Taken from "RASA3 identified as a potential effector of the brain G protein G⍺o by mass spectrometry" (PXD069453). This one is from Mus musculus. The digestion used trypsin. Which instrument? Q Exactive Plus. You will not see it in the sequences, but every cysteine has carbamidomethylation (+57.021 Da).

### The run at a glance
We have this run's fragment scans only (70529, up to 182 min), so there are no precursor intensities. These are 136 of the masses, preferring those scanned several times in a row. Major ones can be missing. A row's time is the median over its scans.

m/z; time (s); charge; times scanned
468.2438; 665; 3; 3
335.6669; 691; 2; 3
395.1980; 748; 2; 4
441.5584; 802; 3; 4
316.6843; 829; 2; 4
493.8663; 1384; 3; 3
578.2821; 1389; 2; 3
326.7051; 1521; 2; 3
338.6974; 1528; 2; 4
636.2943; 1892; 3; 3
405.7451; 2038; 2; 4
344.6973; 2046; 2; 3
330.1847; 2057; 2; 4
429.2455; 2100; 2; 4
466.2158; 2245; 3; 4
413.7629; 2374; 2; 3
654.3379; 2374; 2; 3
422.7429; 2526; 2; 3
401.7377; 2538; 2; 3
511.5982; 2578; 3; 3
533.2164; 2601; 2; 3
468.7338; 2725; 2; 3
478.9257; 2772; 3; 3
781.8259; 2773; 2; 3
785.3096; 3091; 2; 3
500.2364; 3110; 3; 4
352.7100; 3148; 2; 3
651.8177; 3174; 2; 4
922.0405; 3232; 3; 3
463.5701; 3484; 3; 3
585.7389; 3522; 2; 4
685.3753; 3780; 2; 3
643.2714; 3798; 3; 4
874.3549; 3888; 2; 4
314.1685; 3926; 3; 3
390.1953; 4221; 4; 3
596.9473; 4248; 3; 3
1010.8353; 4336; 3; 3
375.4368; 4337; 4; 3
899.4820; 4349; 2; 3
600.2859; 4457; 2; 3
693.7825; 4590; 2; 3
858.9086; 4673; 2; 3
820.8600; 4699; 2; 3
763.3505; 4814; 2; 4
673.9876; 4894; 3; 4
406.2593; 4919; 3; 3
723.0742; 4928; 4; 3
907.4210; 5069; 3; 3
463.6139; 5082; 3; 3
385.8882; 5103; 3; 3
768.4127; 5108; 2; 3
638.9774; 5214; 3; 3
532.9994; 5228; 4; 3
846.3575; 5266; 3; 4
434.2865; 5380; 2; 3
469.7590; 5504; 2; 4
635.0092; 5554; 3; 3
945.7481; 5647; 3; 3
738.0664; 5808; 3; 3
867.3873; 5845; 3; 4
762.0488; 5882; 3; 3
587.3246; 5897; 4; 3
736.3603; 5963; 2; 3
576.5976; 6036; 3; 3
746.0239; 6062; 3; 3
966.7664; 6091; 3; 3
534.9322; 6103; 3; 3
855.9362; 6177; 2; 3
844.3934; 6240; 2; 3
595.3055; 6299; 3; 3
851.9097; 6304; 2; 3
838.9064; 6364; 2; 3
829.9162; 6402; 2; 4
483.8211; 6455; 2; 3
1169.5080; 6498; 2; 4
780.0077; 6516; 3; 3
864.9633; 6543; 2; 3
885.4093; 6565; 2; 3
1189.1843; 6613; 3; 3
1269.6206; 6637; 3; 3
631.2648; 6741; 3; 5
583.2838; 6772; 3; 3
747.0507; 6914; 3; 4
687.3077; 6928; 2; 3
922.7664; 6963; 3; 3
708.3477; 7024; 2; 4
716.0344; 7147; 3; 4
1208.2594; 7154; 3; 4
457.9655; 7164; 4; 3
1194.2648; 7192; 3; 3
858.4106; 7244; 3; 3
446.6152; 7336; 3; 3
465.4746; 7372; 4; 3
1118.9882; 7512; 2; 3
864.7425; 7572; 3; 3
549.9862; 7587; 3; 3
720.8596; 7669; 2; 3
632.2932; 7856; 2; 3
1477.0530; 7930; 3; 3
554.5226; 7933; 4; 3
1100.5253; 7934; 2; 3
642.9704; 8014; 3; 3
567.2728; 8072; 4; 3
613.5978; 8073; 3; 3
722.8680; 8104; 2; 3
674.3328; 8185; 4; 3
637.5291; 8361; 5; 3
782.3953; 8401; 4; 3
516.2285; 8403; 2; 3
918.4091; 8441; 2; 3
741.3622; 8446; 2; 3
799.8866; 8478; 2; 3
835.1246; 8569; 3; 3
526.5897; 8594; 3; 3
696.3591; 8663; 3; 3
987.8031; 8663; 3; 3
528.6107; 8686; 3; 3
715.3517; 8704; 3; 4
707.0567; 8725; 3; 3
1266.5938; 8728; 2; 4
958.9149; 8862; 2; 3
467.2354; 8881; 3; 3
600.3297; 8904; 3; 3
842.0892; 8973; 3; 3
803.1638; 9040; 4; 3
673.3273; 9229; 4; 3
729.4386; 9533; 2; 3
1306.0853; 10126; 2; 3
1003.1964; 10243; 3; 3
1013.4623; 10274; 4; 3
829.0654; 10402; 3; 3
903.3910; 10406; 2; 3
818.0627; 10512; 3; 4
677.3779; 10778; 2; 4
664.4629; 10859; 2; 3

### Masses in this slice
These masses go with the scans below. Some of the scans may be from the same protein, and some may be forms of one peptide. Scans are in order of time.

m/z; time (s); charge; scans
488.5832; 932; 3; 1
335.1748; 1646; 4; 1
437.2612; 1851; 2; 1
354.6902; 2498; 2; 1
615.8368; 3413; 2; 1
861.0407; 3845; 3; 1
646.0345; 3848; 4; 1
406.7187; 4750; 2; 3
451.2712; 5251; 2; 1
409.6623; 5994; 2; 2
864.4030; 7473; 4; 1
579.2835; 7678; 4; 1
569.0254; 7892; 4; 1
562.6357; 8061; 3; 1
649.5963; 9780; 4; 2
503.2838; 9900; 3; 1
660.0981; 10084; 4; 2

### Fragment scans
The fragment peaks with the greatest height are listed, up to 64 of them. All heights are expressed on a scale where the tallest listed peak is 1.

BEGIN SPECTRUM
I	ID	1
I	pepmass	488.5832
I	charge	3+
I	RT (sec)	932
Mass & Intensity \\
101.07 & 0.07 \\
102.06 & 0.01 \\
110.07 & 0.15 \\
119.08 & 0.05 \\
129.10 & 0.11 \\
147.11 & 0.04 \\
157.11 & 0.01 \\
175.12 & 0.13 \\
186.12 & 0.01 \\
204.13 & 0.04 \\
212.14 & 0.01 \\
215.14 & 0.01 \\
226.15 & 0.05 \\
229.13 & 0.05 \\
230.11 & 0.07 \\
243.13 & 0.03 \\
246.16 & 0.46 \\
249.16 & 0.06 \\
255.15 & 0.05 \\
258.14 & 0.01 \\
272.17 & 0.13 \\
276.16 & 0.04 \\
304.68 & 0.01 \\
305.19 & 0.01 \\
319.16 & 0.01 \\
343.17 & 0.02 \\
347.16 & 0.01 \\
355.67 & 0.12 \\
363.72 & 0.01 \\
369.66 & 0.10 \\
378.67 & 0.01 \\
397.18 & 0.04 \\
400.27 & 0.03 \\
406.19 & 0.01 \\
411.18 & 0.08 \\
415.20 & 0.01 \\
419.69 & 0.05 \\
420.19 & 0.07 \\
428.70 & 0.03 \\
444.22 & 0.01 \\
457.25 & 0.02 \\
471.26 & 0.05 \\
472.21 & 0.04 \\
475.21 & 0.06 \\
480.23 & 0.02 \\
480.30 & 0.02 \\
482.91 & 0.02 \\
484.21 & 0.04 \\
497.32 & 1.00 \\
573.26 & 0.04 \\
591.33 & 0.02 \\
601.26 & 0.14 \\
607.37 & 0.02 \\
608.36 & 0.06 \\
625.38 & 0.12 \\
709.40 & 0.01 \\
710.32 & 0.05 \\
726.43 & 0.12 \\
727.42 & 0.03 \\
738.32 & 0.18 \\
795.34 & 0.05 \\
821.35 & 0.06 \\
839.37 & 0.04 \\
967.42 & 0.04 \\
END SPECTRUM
Peak annotations: y1 175.12, y2 272.17, y3 400.27, y4 497.32, y4(2+) 249.16, y5 625.38, y6 726.43, y6(2+) 363.72, b3 343.17, b4 472.21, b5 601.26, b6 738.32, b6(2+) 369.66, b7 839.37, b7(2+) 420.19, b8 967.42, b8(2+) 484.21, y1-H2O 157.11, y2-NH3 255.15, y4-NH3 480.30, y5-NH3 608.36, y5-NH3(2+) 304.68, y6-NH3 709.40, b7-H2O 821.35, b7-H2O(2+) 411.18, b8-H2O(2+) 475.21, a4 444.22, a5 573.26, a6 710.32, precursor-NH3(3+) 482.91, internal-PK 226.15, internal-TQ 230.11, internal-REE-H2O 397.18, internal-REE 415.20, Q immonium 101.07, E immonium 102.06, H immonium 110.07
Interpretation: ADREEHTQPKPR
Reliability: 99%

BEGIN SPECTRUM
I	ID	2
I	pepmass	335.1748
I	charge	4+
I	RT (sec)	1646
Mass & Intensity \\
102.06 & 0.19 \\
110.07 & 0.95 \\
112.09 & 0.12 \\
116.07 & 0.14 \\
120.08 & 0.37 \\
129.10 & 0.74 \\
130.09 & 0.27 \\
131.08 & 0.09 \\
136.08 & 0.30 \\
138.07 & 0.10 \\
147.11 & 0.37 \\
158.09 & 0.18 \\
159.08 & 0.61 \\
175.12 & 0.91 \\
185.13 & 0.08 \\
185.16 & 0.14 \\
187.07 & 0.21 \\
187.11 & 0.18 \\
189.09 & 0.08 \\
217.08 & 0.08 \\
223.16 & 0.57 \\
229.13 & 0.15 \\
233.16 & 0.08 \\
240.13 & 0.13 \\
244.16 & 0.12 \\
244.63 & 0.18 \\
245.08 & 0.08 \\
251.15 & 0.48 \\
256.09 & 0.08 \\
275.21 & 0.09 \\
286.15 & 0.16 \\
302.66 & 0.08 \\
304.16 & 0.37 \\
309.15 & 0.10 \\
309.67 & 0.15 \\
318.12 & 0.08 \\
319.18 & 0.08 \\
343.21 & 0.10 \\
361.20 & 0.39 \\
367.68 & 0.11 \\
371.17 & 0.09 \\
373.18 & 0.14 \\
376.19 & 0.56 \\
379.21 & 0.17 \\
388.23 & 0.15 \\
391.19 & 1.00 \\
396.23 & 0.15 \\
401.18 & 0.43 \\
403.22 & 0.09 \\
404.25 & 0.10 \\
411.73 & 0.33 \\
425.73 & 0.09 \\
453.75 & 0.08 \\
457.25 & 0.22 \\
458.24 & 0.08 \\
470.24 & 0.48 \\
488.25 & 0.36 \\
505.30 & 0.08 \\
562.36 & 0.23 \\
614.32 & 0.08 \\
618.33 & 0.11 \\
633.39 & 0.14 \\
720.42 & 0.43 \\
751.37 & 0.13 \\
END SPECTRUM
Peak annotations: y1 175.12, y2 304.16, y3 391.19, y4 488.25, y4(2+) 244.63, b2 251.15, b3 379.21, b6 751.37, b6(2+) 376.19, b7(2+) 425.73, y1-NH3 158.09, y2-H2O 286.15, y4-H2O 470.24, b3-H2O 361.20, b5-H2O 618.33, b5-H2O(2+) 309.67, b6-NH3(2+) 367.68, a2 223.16, internal-SE-CO 189.09, internal-SE 217.08, internal-ED 245.08, E immonium 102.06, H immonium 110.07, R-NH3 immonium 112.09
Interpretation: HIQKEDVPSER
Reliability: 99%

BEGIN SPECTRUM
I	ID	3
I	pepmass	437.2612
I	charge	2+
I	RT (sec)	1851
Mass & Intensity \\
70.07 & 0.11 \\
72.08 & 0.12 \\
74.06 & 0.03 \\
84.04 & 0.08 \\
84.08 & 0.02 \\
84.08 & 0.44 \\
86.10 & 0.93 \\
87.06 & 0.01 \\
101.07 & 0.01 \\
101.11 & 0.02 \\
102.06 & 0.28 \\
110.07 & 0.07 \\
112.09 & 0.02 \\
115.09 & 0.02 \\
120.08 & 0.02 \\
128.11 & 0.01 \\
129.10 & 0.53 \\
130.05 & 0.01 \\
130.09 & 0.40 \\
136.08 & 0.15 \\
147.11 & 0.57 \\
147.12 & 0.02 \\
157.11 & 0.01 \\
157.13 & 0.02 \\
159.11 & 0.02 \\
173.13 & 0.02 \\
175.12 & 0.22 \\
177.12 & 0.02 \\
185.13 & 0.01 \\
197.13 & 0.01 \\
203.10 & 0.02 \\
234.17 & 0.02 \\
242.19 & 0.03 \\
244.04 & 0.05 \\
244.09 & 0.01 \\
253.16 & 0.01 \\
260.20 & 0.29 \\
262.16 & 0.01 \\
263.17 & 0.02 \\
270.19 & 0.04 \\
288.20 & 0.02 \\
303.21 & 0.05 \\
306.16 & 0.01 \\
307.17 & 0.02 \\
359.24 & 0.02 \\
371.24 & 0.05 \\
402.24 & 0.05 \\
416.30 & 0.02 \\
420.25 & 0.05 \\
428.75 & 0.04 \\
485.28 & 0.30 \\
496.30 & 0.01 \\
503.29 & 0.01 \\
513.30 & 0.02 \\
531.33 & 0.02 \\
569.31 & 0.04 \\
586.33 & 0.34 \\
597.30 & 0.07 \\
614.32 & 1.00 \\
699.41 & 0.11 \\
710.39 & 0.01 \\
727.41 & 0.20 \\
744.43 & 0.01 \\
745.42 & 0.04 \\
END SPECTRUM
Peak annotations: y1 147.11, y2 260.20, y4 503.29, b2 270.19, b3 371.24, b4 485.28, b5 614.32, b6 727.41, y1-H2O 129.10, y1-NH3 130.09, y2-H2O 242.19, b2-NH3 253.16, b5-NH3 597.30, b6-NH3 710.39, a5 586.33, a6 699.41, internal-NE 244.09, T immonium 74.06, E-H2O immonium 84.04, K-NH3 immonium 84.08, L/I immonium 86.10, N immonium 87.06, K immonium 101.11, E immonium 102.06, R-NH3 immonium 112.09
Interpretation: RLTNELK
Reliability: 95%

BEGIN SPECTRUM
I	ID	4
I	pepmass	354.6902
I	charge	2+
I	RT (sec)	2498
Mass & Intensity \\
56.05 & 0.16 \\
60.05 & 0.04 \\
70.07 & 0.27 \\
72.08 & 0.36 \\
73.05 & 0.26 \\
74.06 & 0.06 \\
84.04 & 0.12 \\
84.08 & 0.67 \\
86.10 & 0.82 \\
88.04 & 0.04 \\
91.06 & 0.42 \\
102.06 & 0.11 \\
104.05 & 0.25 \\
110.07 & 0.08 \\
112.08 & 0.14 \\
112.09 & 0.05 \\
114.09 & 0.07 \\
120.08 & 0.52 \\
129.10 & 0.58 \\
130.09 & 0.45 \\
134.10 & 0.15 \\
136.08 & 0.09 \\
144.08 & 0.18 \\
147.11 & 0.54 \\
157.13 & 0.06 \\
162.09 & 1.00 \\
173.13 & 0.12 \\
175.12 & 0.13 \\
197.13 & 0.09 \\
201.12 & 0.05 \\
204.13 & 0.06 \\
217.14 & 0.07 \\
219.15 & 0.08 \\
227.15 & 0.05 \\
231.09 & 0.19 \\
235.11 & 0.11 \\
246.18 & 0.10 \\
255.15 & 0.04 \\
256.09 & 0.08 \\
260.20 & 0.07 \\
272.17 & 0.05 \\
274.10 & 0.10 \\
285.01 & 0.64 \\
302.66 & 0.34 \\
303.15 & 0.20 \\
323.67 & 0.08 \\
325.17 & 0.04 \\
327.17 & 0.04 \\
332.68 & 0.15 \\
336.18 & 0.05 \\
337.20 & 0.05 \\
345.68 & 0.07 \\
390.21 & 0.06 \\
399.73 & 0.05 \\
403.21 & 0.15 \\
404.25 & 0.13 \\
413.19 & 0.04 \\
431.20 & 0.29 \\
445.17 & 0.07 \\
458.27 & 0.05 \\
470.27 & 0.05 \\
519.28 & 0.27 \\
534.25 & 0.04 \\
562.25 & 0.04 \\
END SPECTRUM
Peak annotations: none made
Interpretation: unknown

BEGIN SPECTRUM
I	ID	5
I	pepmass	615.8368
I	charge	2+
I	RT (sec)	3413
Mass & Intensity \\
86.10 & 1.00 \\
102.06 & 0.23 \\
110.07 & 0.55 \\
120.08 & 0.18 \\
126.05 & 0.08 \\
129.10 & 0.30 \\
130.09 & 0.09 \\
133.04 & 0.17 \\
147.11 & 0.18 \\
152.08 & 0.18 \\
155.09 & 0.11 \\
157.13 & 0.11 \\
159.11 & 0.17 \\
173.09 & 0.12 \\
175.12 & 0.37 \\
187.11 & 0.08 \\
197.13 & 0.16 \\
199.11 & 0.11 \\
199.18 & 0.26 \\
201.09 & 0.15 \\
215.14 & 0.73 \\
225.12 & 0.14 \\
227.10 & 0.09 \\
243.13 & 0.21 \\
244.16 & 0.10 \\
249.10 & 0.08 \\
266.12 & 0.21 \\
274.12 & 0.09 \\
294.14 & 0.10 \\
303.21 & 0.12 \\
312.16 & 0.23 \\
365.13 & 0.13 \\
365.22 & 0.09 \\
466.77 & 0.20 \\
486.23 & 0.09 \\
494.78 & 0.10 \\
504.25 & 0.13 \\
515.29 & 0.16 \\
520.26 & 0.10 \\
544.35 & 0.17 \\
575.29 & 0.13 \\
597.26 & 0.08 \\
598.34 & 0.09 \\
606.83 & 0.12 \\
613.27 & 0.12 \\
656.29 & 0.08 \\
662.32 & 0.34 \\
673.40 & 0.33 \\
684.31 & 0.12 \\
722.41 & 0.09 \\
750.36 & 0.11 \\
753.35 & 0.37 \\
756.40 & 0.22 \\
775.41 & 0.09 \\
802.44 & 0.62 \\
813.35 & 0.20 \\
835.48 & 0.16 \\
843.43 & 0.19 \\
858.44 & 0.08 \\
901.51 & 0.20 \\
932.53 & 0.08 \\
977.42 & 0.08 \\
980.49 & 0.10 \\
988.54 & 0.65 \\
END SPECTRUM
Peak annotations: y1 175.12, y2 303.21, y4 544.35, y5 673.40, y6 802.44, y7 901.51, y8 988.54, y8(2+) 494.78, b2 243.13, b2-H2O 225.12, b3-H2O 312.16, a1 102.06, a2 215.14, precursor-H2O(2+) 606.83, internal-SV-CO 159.11, internal-SV 187.11, L/I immonium 86.10
Interpretation: ELSVEEQIKR
Reliability: 99%

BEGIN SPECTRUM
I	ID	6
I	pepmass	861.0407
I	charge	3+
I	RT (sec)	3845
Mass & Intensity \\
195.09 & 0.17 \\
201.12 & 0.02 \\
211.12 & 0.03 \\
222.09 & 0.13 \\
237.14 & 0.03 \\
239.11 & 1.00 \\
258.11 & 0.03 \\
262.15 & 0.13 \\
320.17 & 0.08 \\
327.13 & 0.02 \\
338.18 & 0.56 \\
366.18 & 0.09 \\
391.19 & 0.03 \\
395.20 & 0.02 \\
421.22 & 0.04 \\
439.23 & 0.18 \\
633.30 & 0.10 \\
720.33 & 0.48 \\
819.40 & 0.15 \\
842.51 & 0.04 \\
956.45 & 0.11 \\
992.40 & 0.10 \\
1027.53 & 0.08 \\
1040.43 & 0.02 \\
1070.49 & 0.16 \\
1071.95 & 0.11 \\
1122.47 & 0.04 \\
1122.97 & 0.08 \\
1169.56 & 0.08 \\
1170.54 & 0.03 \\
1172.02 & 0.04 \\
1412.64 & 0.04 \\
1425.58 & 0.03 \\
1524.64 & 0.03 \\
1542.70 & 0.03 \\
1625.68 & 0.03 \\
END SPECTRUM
Peak annotations: y2 262.15, y3 391.19, y6 633.30, y7 720.33, y8 819.40, y9 956.45, y10 1070.49, y11 1169.56, y13 1412.64, y19(2+) 1071.95, y20(2+) 1122.47, b2 239.11, b3 338.18, b4 439.23, b9 1040.43, b14 1625.68, b3-H2O 320.17, b4-H2O 421.22, a2 211.12, internal-VT 201.12, internal-HV 237.14, internal-QE 258.11, y20(2+) 13C 1122.97
Interpretation: THVTPMDEEENEVNHVSGGQESR
Reliability: 90%

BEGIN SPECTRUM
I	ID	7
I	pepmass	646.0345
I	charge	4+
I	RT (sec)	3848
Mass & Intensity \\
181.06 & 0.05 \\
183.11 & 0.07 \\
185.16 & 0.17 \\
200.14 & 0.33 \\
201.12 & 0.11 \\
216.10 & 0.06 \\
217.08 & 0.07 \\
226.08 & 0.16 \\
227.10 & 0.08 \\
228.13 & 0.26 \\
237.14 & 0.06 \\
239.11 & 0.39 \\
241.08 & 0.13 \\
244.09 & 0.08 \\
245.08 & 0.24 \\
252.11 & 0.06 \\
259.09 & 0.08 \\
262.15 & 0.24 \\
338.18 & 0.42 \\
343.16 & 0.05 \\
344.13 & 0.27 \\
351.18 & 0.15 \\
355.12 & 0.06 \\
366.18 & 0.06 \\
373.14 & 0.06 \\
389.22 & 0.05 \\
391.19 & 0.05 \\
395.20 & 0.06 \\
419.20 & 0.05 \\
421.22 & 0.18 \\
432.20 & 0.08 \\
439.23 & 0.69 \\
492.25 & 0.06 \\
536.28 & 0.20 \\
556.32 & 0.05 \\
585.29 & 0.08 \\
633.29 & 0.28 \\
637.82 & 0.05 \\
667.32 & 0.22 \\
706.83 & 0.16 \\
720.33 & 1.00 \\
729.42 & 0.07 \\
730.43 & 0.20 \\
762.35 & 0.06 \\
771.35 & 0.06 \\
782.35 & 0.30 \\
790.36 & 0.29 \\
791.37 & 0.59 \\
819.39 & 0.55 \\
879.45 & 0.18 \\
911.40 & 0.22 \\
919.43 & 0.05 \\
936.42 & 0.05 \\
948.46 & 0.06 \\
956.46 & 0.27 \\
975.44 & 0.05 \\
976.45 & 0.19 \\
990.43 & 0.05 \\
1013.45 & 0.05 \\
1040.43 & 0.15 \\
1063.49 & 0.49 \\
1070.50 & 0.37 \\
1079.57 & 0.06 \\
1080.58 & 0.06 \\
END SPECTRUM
The same neutral mass as scan 6, in a different charge state and at about the same time. Recurring here: that scan's b9, y2, y3, y6, y7, y8, y9 and y10.
Peak annotations: y2 262.15, y3 391.19, y6 633.29, y7 720.33, y8 819.39, y9 956.46, y10 1070.50, y11(2+) 585.29, y13(2+) 706.83, y14(2+) 771.35, b2 239.11, b3 338.18, b4 439.23, b5 536.28, b6 667.32, b7 782.35, b8 911.40, b9 1040.43, y14-H2O(2+) 762.35, b4-H2O 421.22, internal-VT-H2O 183.11, internal-VT 201.12, internal-EN-CO 216.10, internal-ES 217.08, internal-EN-H2O 226.08, internal-HV 237.14, internal-EE-H2O 241.08, internal-EN 244.09, internal-DE 245.08, internal-NH 252.11, internal-EE 259.09, internal-NEV 343.16, internal-PMD 344.13, internal-VNH 351.18, internal-EEN-H2O 355.12, internal-EEN 373.14
Interpretation: THVTPMDEEENEVNHVSGGQESR
Reliability: 99%

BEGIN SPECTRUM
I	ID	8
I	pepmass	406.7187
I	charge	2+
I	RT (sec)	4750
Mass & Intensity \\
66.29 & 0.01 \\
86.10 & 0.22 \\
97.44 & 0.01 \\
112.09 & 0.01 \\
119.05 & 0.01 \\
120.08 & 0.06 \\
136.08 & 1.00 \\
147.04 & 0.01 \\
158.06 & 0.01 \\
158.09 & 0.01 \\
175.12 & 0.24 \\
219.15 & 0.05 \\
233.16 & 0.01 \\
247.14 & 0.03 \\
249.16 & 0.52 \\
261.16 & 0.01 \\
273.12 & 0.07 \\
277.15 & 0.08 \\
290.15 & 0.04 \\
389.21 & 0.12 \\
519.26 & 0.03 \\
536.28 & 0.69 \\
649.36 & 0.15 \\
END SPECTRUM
Peak annotations: none made
Interpretation: no confident match

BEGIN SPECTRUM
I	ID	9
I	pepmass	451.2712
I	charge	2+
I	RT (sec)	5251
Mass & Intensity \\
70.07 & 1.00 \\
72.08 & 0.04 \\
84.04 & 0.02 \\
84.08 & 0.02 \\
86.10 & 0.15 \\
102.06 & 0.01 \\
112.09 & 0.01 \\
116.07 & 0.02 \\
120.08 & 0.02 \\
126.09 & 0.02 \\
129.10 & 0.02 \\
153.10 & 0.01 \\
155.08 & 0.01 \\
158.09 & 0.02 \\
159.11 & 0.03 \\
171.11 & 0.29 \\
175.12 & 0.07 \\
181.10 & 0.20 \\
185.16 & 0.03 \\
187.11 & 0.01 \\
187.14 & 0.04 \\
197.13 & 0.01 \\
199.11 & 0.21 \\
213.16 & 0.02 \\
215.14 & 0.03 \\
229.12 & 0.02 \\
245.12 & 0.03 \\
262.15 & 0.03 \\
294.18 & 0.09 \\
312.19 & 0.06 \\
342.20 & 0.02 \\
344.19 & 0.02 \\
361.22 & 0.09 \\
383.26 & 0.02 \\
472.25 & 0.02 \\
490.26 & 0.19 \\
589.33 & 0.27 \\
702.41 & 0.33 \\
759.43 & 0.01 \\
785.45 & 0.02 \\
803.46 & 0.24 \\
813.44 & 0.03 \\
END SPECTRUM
Peak annotations: b2 187.11, y1-H2O 129.10, a2 159.11, V immonium 72.08, K-NH3 immonium 84.08, L/I immonium 86.10
Interpretation: SVIDIINK
Reliability: 40%
Next best: KTNAGVRR, probability 15%

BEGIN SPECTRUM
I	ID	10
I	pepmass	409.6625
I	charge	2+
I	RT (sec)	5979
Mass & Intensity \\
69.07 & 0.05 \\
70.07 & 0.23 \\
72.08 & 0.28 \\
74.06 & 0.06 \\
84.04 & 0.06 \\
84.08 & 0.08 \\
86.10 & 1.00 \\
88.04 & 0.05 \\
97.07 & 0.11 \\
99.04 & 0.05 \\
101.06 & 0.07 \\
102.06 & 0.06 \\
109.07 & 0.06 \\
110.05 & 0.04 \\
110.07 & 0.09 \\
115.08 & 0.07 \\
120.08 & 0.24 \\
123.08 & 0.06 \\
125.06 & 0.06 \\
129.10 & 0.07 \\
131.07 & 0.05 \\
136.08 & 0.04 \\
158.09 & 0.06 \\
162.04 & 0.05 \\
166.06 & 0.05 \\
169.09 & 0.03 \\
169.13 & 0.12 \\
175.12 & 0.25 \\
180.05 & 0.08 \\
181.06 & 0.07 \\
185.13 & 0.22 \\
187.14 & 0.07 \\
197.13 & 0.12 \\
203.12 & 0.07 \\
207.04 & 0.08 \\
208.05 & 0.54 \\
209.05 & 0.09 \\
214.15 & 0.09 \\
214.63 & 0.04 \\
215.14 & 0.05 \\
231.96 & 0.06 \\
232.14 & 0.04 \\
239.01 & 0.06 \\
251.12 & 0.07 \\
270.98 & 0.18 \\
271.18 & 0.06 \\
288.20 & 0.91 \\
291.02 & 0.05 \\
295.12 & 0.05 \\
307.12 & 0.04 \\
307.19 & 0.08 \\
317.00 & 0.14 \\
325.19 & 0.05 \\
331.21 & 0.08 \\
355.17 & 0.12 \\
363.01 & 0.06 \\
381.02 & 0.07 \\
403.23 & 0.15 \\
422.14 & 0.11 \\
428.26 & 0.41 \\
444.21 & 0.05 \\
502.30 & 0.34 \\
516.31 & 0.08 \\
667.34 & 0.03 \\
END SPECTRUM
Peak annotations: none made
Interpretation: unidentified

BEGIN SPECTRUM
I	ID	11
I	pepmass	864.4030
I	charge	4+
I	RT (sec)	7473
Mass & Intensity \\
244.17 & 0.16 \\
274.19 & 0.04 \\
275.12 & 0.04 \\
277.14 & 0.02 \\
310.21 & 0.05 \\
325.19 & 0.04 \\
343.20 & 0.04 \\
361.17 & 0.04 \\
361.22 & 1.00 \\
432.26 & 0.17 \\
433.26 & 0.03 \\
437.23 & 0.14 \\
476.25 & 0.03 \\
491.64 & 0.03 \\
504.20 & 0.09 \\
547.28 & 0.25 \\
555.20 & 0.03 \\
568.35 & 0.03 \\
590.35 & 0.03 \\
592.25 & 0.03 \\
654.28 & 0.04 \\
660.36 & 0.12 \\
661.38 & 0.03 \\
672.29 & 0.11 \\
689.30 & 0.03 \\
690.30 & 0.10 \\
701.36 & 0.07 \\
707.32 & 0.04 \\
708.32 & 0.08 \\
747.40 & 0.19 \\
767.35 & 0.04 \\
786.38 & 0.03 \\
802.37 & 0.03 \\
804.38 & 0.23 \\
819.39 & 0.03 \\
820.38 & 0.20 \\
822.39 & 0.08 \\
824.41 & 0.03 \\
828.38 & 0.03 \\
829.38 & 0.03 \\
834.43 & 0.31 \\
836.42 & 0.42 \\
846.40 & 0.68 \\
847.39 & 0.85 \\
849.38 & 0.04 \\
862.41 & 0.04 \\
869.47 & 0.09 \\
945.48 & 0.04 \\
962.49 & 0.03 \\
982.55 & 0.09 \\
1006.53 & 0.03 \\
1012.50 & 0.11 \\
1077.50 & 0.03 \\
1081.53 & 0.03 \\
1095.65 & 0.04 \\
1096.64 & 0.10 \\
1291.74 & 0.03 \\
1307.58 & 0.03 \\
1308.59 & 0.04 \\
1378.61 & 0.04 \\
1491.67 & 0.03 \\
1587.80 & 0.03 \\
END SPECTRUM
Peak annotations: y4 432.26, y5 547.28, y6 660.36, y7 747.40, y8 834.43, y9 962.49, y10 1077.50, y12 1307.58, y12(2+) 654.28, y13 1378.61, y14 1491.67, b3 343.20, b3-H2O 325.19, y12 13C 1308.59
Interpretation: QTLNSTWQGTDLMHNHVLADDDQSSLDSLGR
Reliability: 90%

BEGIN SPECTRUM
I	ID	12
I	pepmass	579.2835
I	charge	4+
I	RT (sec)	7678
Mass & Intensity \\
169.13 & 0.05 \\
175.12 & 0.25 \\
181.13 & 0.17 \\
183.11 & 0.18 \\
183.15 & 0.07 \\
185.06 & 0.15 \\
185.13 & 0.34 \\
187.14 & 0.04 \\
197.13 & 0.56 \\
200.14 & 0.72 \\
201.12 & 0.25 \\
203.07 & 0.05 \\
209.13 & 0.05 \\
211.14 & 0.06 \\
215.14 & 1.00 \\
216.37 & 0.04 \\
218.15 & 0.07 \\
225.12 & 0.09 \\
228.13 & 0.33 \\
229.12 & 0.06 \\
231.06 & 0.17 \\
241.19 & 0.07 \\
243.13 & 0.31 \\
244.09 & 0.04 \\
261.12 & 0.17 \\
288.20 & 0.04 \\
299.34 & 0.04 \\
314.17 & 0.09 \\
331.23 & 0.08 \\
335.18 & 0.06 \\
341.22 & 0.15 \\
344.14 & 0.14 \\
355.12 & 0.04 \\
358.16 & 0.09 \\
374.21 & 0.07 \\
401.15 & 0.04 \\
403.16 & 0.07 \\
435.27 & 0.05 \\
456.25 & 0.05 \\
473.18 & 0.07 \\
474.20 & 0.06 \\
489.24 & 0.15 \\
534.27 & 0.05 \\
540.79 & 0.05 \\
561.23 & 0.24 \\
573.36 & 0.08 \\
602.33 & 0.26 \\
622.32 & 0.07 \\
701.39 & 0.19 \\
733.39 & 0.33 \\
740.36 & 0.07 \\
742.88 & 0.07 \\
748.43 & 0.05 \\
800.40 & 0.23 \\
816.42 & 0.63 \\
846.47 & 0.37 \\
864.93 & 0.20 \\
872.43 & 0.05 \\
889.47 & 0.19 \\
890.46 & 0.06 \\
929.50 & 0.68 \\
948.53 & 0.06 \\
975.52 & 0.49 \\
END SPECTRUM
Peak annotations: y1 175.12, y8(2+) 540.79, y9(2+) 622.32, y11(2+) 742.88, y12(2+) 800.40, y13(2+) 864.93, b2 243.13, b3 358.16, b4 473.18, b2-H2O 225.12, a2 215.14, internal-IDD 344.14
Interpretation: [Acetyl]-SIDDLEDQLYHQLEQNRR
Reliability: 80%

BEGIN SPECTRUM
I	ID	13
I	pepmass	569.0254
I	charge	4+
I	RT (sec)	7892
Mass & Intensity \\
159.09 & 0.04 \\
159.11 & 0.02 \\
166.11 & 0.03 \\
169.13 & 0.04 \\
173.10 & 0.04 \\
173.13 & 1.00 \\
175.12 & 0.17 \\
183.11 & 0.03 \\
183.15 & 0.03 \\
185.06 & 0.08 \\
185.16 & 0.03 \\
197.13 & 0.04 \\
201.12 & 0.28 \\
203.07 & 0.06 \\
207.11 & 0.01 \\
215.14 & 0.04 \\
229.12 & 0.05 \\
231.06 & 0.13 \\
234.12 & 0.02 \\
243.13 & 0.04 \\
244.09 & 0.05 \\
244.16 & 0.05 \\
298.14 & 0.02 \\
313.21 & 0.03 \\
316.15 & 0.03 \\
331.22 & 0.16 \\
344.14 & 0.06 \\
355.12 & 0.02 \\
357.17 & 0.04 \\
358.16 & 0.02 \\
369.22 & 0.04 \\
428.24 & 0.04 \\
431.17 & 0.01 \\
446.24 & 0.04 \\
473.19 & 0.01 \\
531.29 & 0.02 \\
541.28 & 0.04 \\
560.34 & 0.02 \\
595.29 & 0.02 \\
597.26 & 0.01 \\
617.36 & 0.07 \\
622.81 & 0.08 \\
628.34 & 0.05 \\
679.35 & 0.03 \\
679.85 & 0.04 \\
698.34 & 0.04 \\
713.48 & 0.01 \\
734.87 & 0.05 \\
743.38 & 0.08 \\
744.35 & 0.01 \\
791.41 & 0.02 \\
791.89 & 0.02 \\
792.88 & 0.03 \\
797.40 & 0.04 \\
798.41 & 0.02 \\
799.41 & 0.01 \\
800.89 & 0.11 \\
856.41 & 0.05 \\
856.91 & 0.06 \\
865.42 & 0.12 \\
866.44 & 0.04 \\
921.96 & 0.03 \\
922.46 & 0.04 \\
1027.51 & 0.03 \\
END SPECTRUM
Peak annotations: y1 175.12, y2 331.22, y2(2+) 166.11, y3 446.24, y8(2+) 541.28, y9(2+) 622.81, y10(2+) 679.35, y11(2+) 743.38, y12(2+) 800.89, y13(2+) 865.42, y14(2+) 921.96, b2 201.12, b3 316.15, y2-H2O 313.21, y3-H2O 428.24, y6-H2O 798.41, y6-NH3 799.41, y11-NH3(2+) 734.87, y12-H2O(2+) 791.89, y13-H2O(2+) 856.41, y13-NH3(2+) 856.91, b2-H2O 183.11, b3-H2O 298.14, a2 173.13, internal-DD-CO 203.07, internal-LE-CO 215.14, internal-ID 229.12, internal-DD 231.06, internal-LE 243.13, internal-DQ 244.09, internal-IDD 344.14, internal-DQL 357.17, internal-DLE 358.16, internal-DDLE 473.19, y10(2+) 13C 679.85, y14(2+) 13C 922.46
Interpretation: SIDDLEDQLYHQLEQN[Deamidated]RR
Reliability: 95%

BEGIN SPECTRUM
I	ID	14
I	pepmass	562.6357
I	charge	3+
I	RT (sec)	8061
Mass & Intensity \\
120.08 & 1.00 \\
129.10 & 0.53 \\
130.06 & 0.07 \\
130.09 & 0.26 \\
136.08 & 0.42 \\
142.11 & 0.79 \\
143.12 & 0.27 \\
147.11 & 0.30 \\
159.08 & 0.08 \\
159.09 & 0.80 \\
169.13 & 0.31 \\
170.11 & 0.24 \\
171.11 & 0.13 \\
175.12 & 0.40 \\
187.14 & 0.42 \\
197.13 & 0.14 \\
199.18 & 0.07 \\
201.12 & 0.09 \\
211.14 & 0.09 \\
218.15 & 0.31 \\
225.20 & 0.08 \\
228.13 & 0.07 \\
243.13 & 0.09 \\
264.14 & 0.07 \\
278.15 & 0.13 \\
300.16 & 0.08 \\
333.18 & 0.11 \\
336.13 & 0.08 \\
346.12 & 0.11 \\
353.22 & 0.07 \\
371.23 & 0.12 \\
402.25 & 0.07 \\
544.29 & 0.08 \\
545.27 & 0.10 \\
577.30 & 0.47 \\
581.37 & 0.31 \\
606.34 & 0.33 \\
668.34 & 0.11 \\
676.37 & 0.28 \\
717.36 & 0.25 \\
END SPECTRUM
Peak annotations: y1 147.11, y2 278.15, y5 577.30, y6 676.37, b3 371.23, b5 581.37, y1-H2O 129.10, y1-NH3 130.09, b3-H2O 353.22, internal-GLE 300.16, W immonium 159.09
Interpretation: KLEPIWNEVGLEMK
Reliability: 90%

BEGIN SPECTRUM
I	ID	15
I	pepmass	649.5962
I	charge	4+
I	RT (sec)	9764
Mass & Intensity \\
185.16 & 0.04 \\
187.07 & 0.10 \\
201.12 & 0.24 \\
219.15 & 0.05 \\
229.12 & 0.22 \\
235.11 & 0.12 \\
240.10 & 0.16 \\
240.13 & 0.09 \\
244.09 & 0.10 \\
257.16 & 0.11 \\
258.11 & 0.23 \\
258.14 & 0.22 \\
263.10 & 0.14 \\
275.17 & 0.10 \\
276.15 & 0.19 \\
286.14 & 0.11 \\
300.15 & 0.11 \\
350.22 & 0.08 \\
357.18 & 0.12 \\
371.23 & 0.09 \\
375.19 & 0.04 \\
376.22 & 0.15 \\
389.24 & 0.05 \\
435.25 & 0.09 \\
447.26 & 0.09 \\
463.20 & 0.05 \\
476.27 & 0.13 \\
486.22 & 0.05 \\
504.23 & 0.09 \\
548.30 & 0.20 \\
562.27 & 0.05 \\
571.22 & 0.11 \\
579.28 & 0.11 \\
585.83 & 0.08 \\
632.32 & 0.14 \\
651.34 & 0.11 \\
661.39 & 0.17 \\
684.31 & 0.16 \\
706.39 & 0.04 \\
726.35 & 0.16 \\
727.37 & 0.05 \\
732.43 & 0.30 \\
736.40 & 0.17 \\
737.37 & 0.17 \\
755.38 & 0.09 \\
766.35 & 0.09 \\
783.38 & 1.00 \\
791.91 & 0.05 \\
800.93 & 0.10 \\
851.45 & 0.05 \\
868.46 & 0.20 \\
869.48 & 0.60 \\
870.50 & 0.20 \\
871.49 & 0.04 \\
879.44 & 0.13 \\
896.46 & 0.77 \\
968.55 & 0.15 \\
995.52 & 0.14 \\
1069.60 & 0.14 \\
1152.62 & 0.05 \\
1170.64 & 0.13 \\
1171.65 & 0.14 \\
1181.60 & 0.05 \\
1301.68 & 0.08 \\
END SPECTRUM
Peak annotations: y2 275.17, y3 376.22, y4 447.26, y5 548.30, y6 661.39, y7 732.43, y8 869.48, y8(2+) 435.25, y9 968.55, y10 1069.60, y11 1170.64, y11(2+) 585.83, y12 1301.68, y12(2+) 651.34, y14(2+) 736.40, y15(2+) 800.93, b3 350.22, b5 579.28, b6 726.35, b7 783.38, b8 896.46, b9 995.52, b11 1181.60, y2-H2O 257.16, y2-NH3 258.14, y9-NH3(2+) 476.27, y15-H2O(2+) 791.91, b5-NH3 562.27, b7-NH3 766.35, b8-NH3 879.44, b14-NH3(2+) 755.38, a2 185.16, a8 868.46, internal-EG 187.07, internal-TV 201.12, internal-VE 229.12, internal-VEG 286.14, internal-EGL 300.15, y11 13C 1171.65
Interpretation: VIHDNFGIVEGLMTTVHAITATQK
Reliability: 99%

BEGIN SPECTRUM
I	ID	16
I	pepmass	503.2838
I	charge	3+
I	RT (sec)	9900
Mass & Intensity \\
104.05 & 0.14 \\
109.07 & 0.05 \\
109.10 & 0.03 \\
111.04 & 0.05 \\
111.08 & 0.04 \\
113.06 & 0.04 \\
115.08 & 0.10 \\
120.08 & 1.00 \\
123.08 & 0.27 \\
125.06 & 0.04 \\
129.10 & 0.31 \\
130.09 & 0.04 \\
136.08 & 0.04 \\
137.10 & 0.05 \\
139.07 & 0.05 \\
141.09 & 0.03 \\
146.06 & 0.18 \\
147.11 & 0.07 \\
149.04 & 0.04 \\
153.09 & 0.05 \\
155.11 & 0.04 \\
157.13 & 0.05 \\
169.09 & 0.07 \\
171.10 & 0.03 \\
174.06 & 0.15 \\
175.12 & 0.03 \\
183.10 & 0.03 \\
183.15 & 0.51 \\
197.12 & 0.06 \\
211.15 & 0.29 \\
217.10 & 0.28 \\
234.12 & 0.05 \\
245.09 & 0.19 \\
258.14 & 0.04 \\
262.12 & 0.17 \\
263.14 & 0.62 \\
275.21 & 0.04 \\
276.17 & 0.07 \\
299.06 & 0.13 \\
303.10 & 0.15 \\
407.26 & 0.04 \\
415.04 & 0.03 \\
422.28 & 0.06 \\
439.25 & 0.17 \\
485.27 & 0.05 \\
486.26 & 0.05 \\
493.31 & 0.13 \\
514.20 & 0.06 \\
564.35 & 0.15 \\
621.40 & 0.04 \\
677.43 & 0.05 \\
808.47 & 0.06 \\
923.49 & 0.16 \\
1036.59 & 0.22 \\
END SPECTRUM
Peak annotations: y1 147.11, y2 275.21, y3 422.28, y4 493.31, y5 564.35, y6 677.43, y7 808.47, y8 923.49, y9 1036.59, b2 262.12, y1-H2O 129.10, y1-NH3 130.09, b2-NH3 245.09, a2 234.12, internal-PILD 439.25, M immonium 104.05, F immonium 120.08
Interpretation: FNPILDMLAAFKK
Reliability: 99%

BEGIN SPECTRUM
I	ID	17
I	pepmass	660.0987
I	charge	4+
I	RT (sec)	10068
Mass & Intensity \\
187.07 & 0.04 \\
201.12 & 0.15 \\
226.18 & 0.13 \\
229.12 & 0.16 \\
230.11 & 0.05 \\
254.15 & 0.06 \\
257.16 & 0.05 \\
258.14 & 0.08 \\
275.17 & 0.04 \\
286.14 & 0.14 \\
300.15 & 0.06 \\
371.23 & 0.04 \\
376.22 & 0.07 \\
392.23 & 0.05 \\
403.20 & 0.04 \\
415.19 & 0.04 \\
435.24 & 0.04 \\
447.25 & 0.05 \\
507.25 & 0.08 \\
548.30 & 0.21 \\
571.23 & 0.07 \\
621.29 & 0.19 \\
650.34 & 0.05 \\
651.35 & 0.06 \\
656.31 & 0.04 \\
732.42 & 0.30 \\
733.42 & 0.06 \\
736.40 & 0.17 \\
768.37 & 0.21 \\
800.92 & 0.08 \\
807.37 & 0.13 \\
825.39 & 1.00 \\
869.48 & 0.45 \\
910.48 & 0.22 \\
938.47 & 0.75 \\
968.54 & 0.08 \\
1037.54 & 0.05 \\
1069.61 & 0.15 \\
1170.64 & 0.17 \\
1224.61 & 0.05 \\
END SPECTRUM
Relative to scan 15, this peptide measures about 42.01 Da heavier. The peaks in common include that scan's y8, y8(2+), y9, y10, y11, y12(2+), y14(2+) and y15(2+). Shifted by that mass: that scan's b3 to 392.23, b5 to 621.29, b6 to 768.37, b7 to 825.39, b8 to 938.47.
Peak annotations: y2 275.17, y3 376.22, y4 447.25, y5 548.30, y7 732.42, y8 869.48, y8(2+) 435.24, y9 968.54, y10 1069.61, y11 1170.64, y12(2+) 651.35, y14(2+) 736.40, y15(2+) 800.92, b3 392.23, b4 507.25, b5 621.29, b6 768.37, b7 825.39, b8 938.47, b9 1037.54, y2-H2O 257.16, y2-NH3 258.14, b7-H2O 807.37, a8 910.48, internal-EG 187.07, internal-TV 201.12, internal-VE 229.12, internal-TQ 230.11, internal-VEG 286.14, internal-EGL 300.15, internal-GLMT 403.20
Interpretation: [Acetyl]-VIHDNFGIVEGLMTTVHAITATQK
Reliability: 90%

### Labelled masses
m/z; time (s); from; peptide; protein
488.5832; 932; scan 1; ADREEHTQPKPR; Lima1
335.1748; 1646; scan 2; HIQKEDVPSER; CSN1S1 of Bos taurus, a contaminant
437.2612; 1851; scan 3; RLTNELK; Tpm1
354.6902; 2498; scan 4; no label; -
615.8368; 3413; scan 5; ELSVEEQIKR; Lima1
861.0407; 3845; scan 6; THVTPMDEEENEVNHVSGGQESR; Wdr48
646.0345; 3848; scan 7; THVTPMDEEENEVNHVSGGQESR; Wdr48
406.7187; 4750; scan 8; no label; -
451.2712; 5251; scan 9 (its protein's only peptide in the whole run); SVIDIINK (only a guess); Plcl2, if the peptide is right (rests on one peptide)
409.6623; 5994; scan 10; no label; -
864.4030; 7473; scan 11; QTLNSTWQGTDLMHNHVLADDDQSSLDSLGR; Arhgef7
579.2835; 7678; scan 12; [Acetyl]-SIDDLEDQLYHQLEQNRR (uncertain); Tpm1, if the peptide is right
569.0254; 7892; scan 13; SIDDLEDQLYHQLEQN[Deamidated]RR; Tpm1
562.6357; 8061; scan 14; KLEPIWNEVGLEMK; Tmx3
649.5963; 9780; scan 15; VIHDNFGIVEGLMTTVHAITATQK; Gapdh
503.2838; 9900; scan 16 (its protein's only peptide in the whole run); FNPILDMLAAFKK; Phkb (rests on one peptide)
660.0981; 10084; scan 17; [Acetyl]-VIHDNFGIVEGLMTTVHAITATQK; Gapdh

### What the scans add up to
- Scans 1 and 5: 2 peptides of LIM domain and actin-binding protein 1 (Lima1, Q9ERG0). These scans cover residues 118-129 and 733-742 of its 753 residues.
- Scans 3 and 13: 2 peptides of Tropomyosin 1, alpha (Tpm1, E9Q452). These scans cover residues 252-275 of its 281 residues. Scan 12 may belong here too.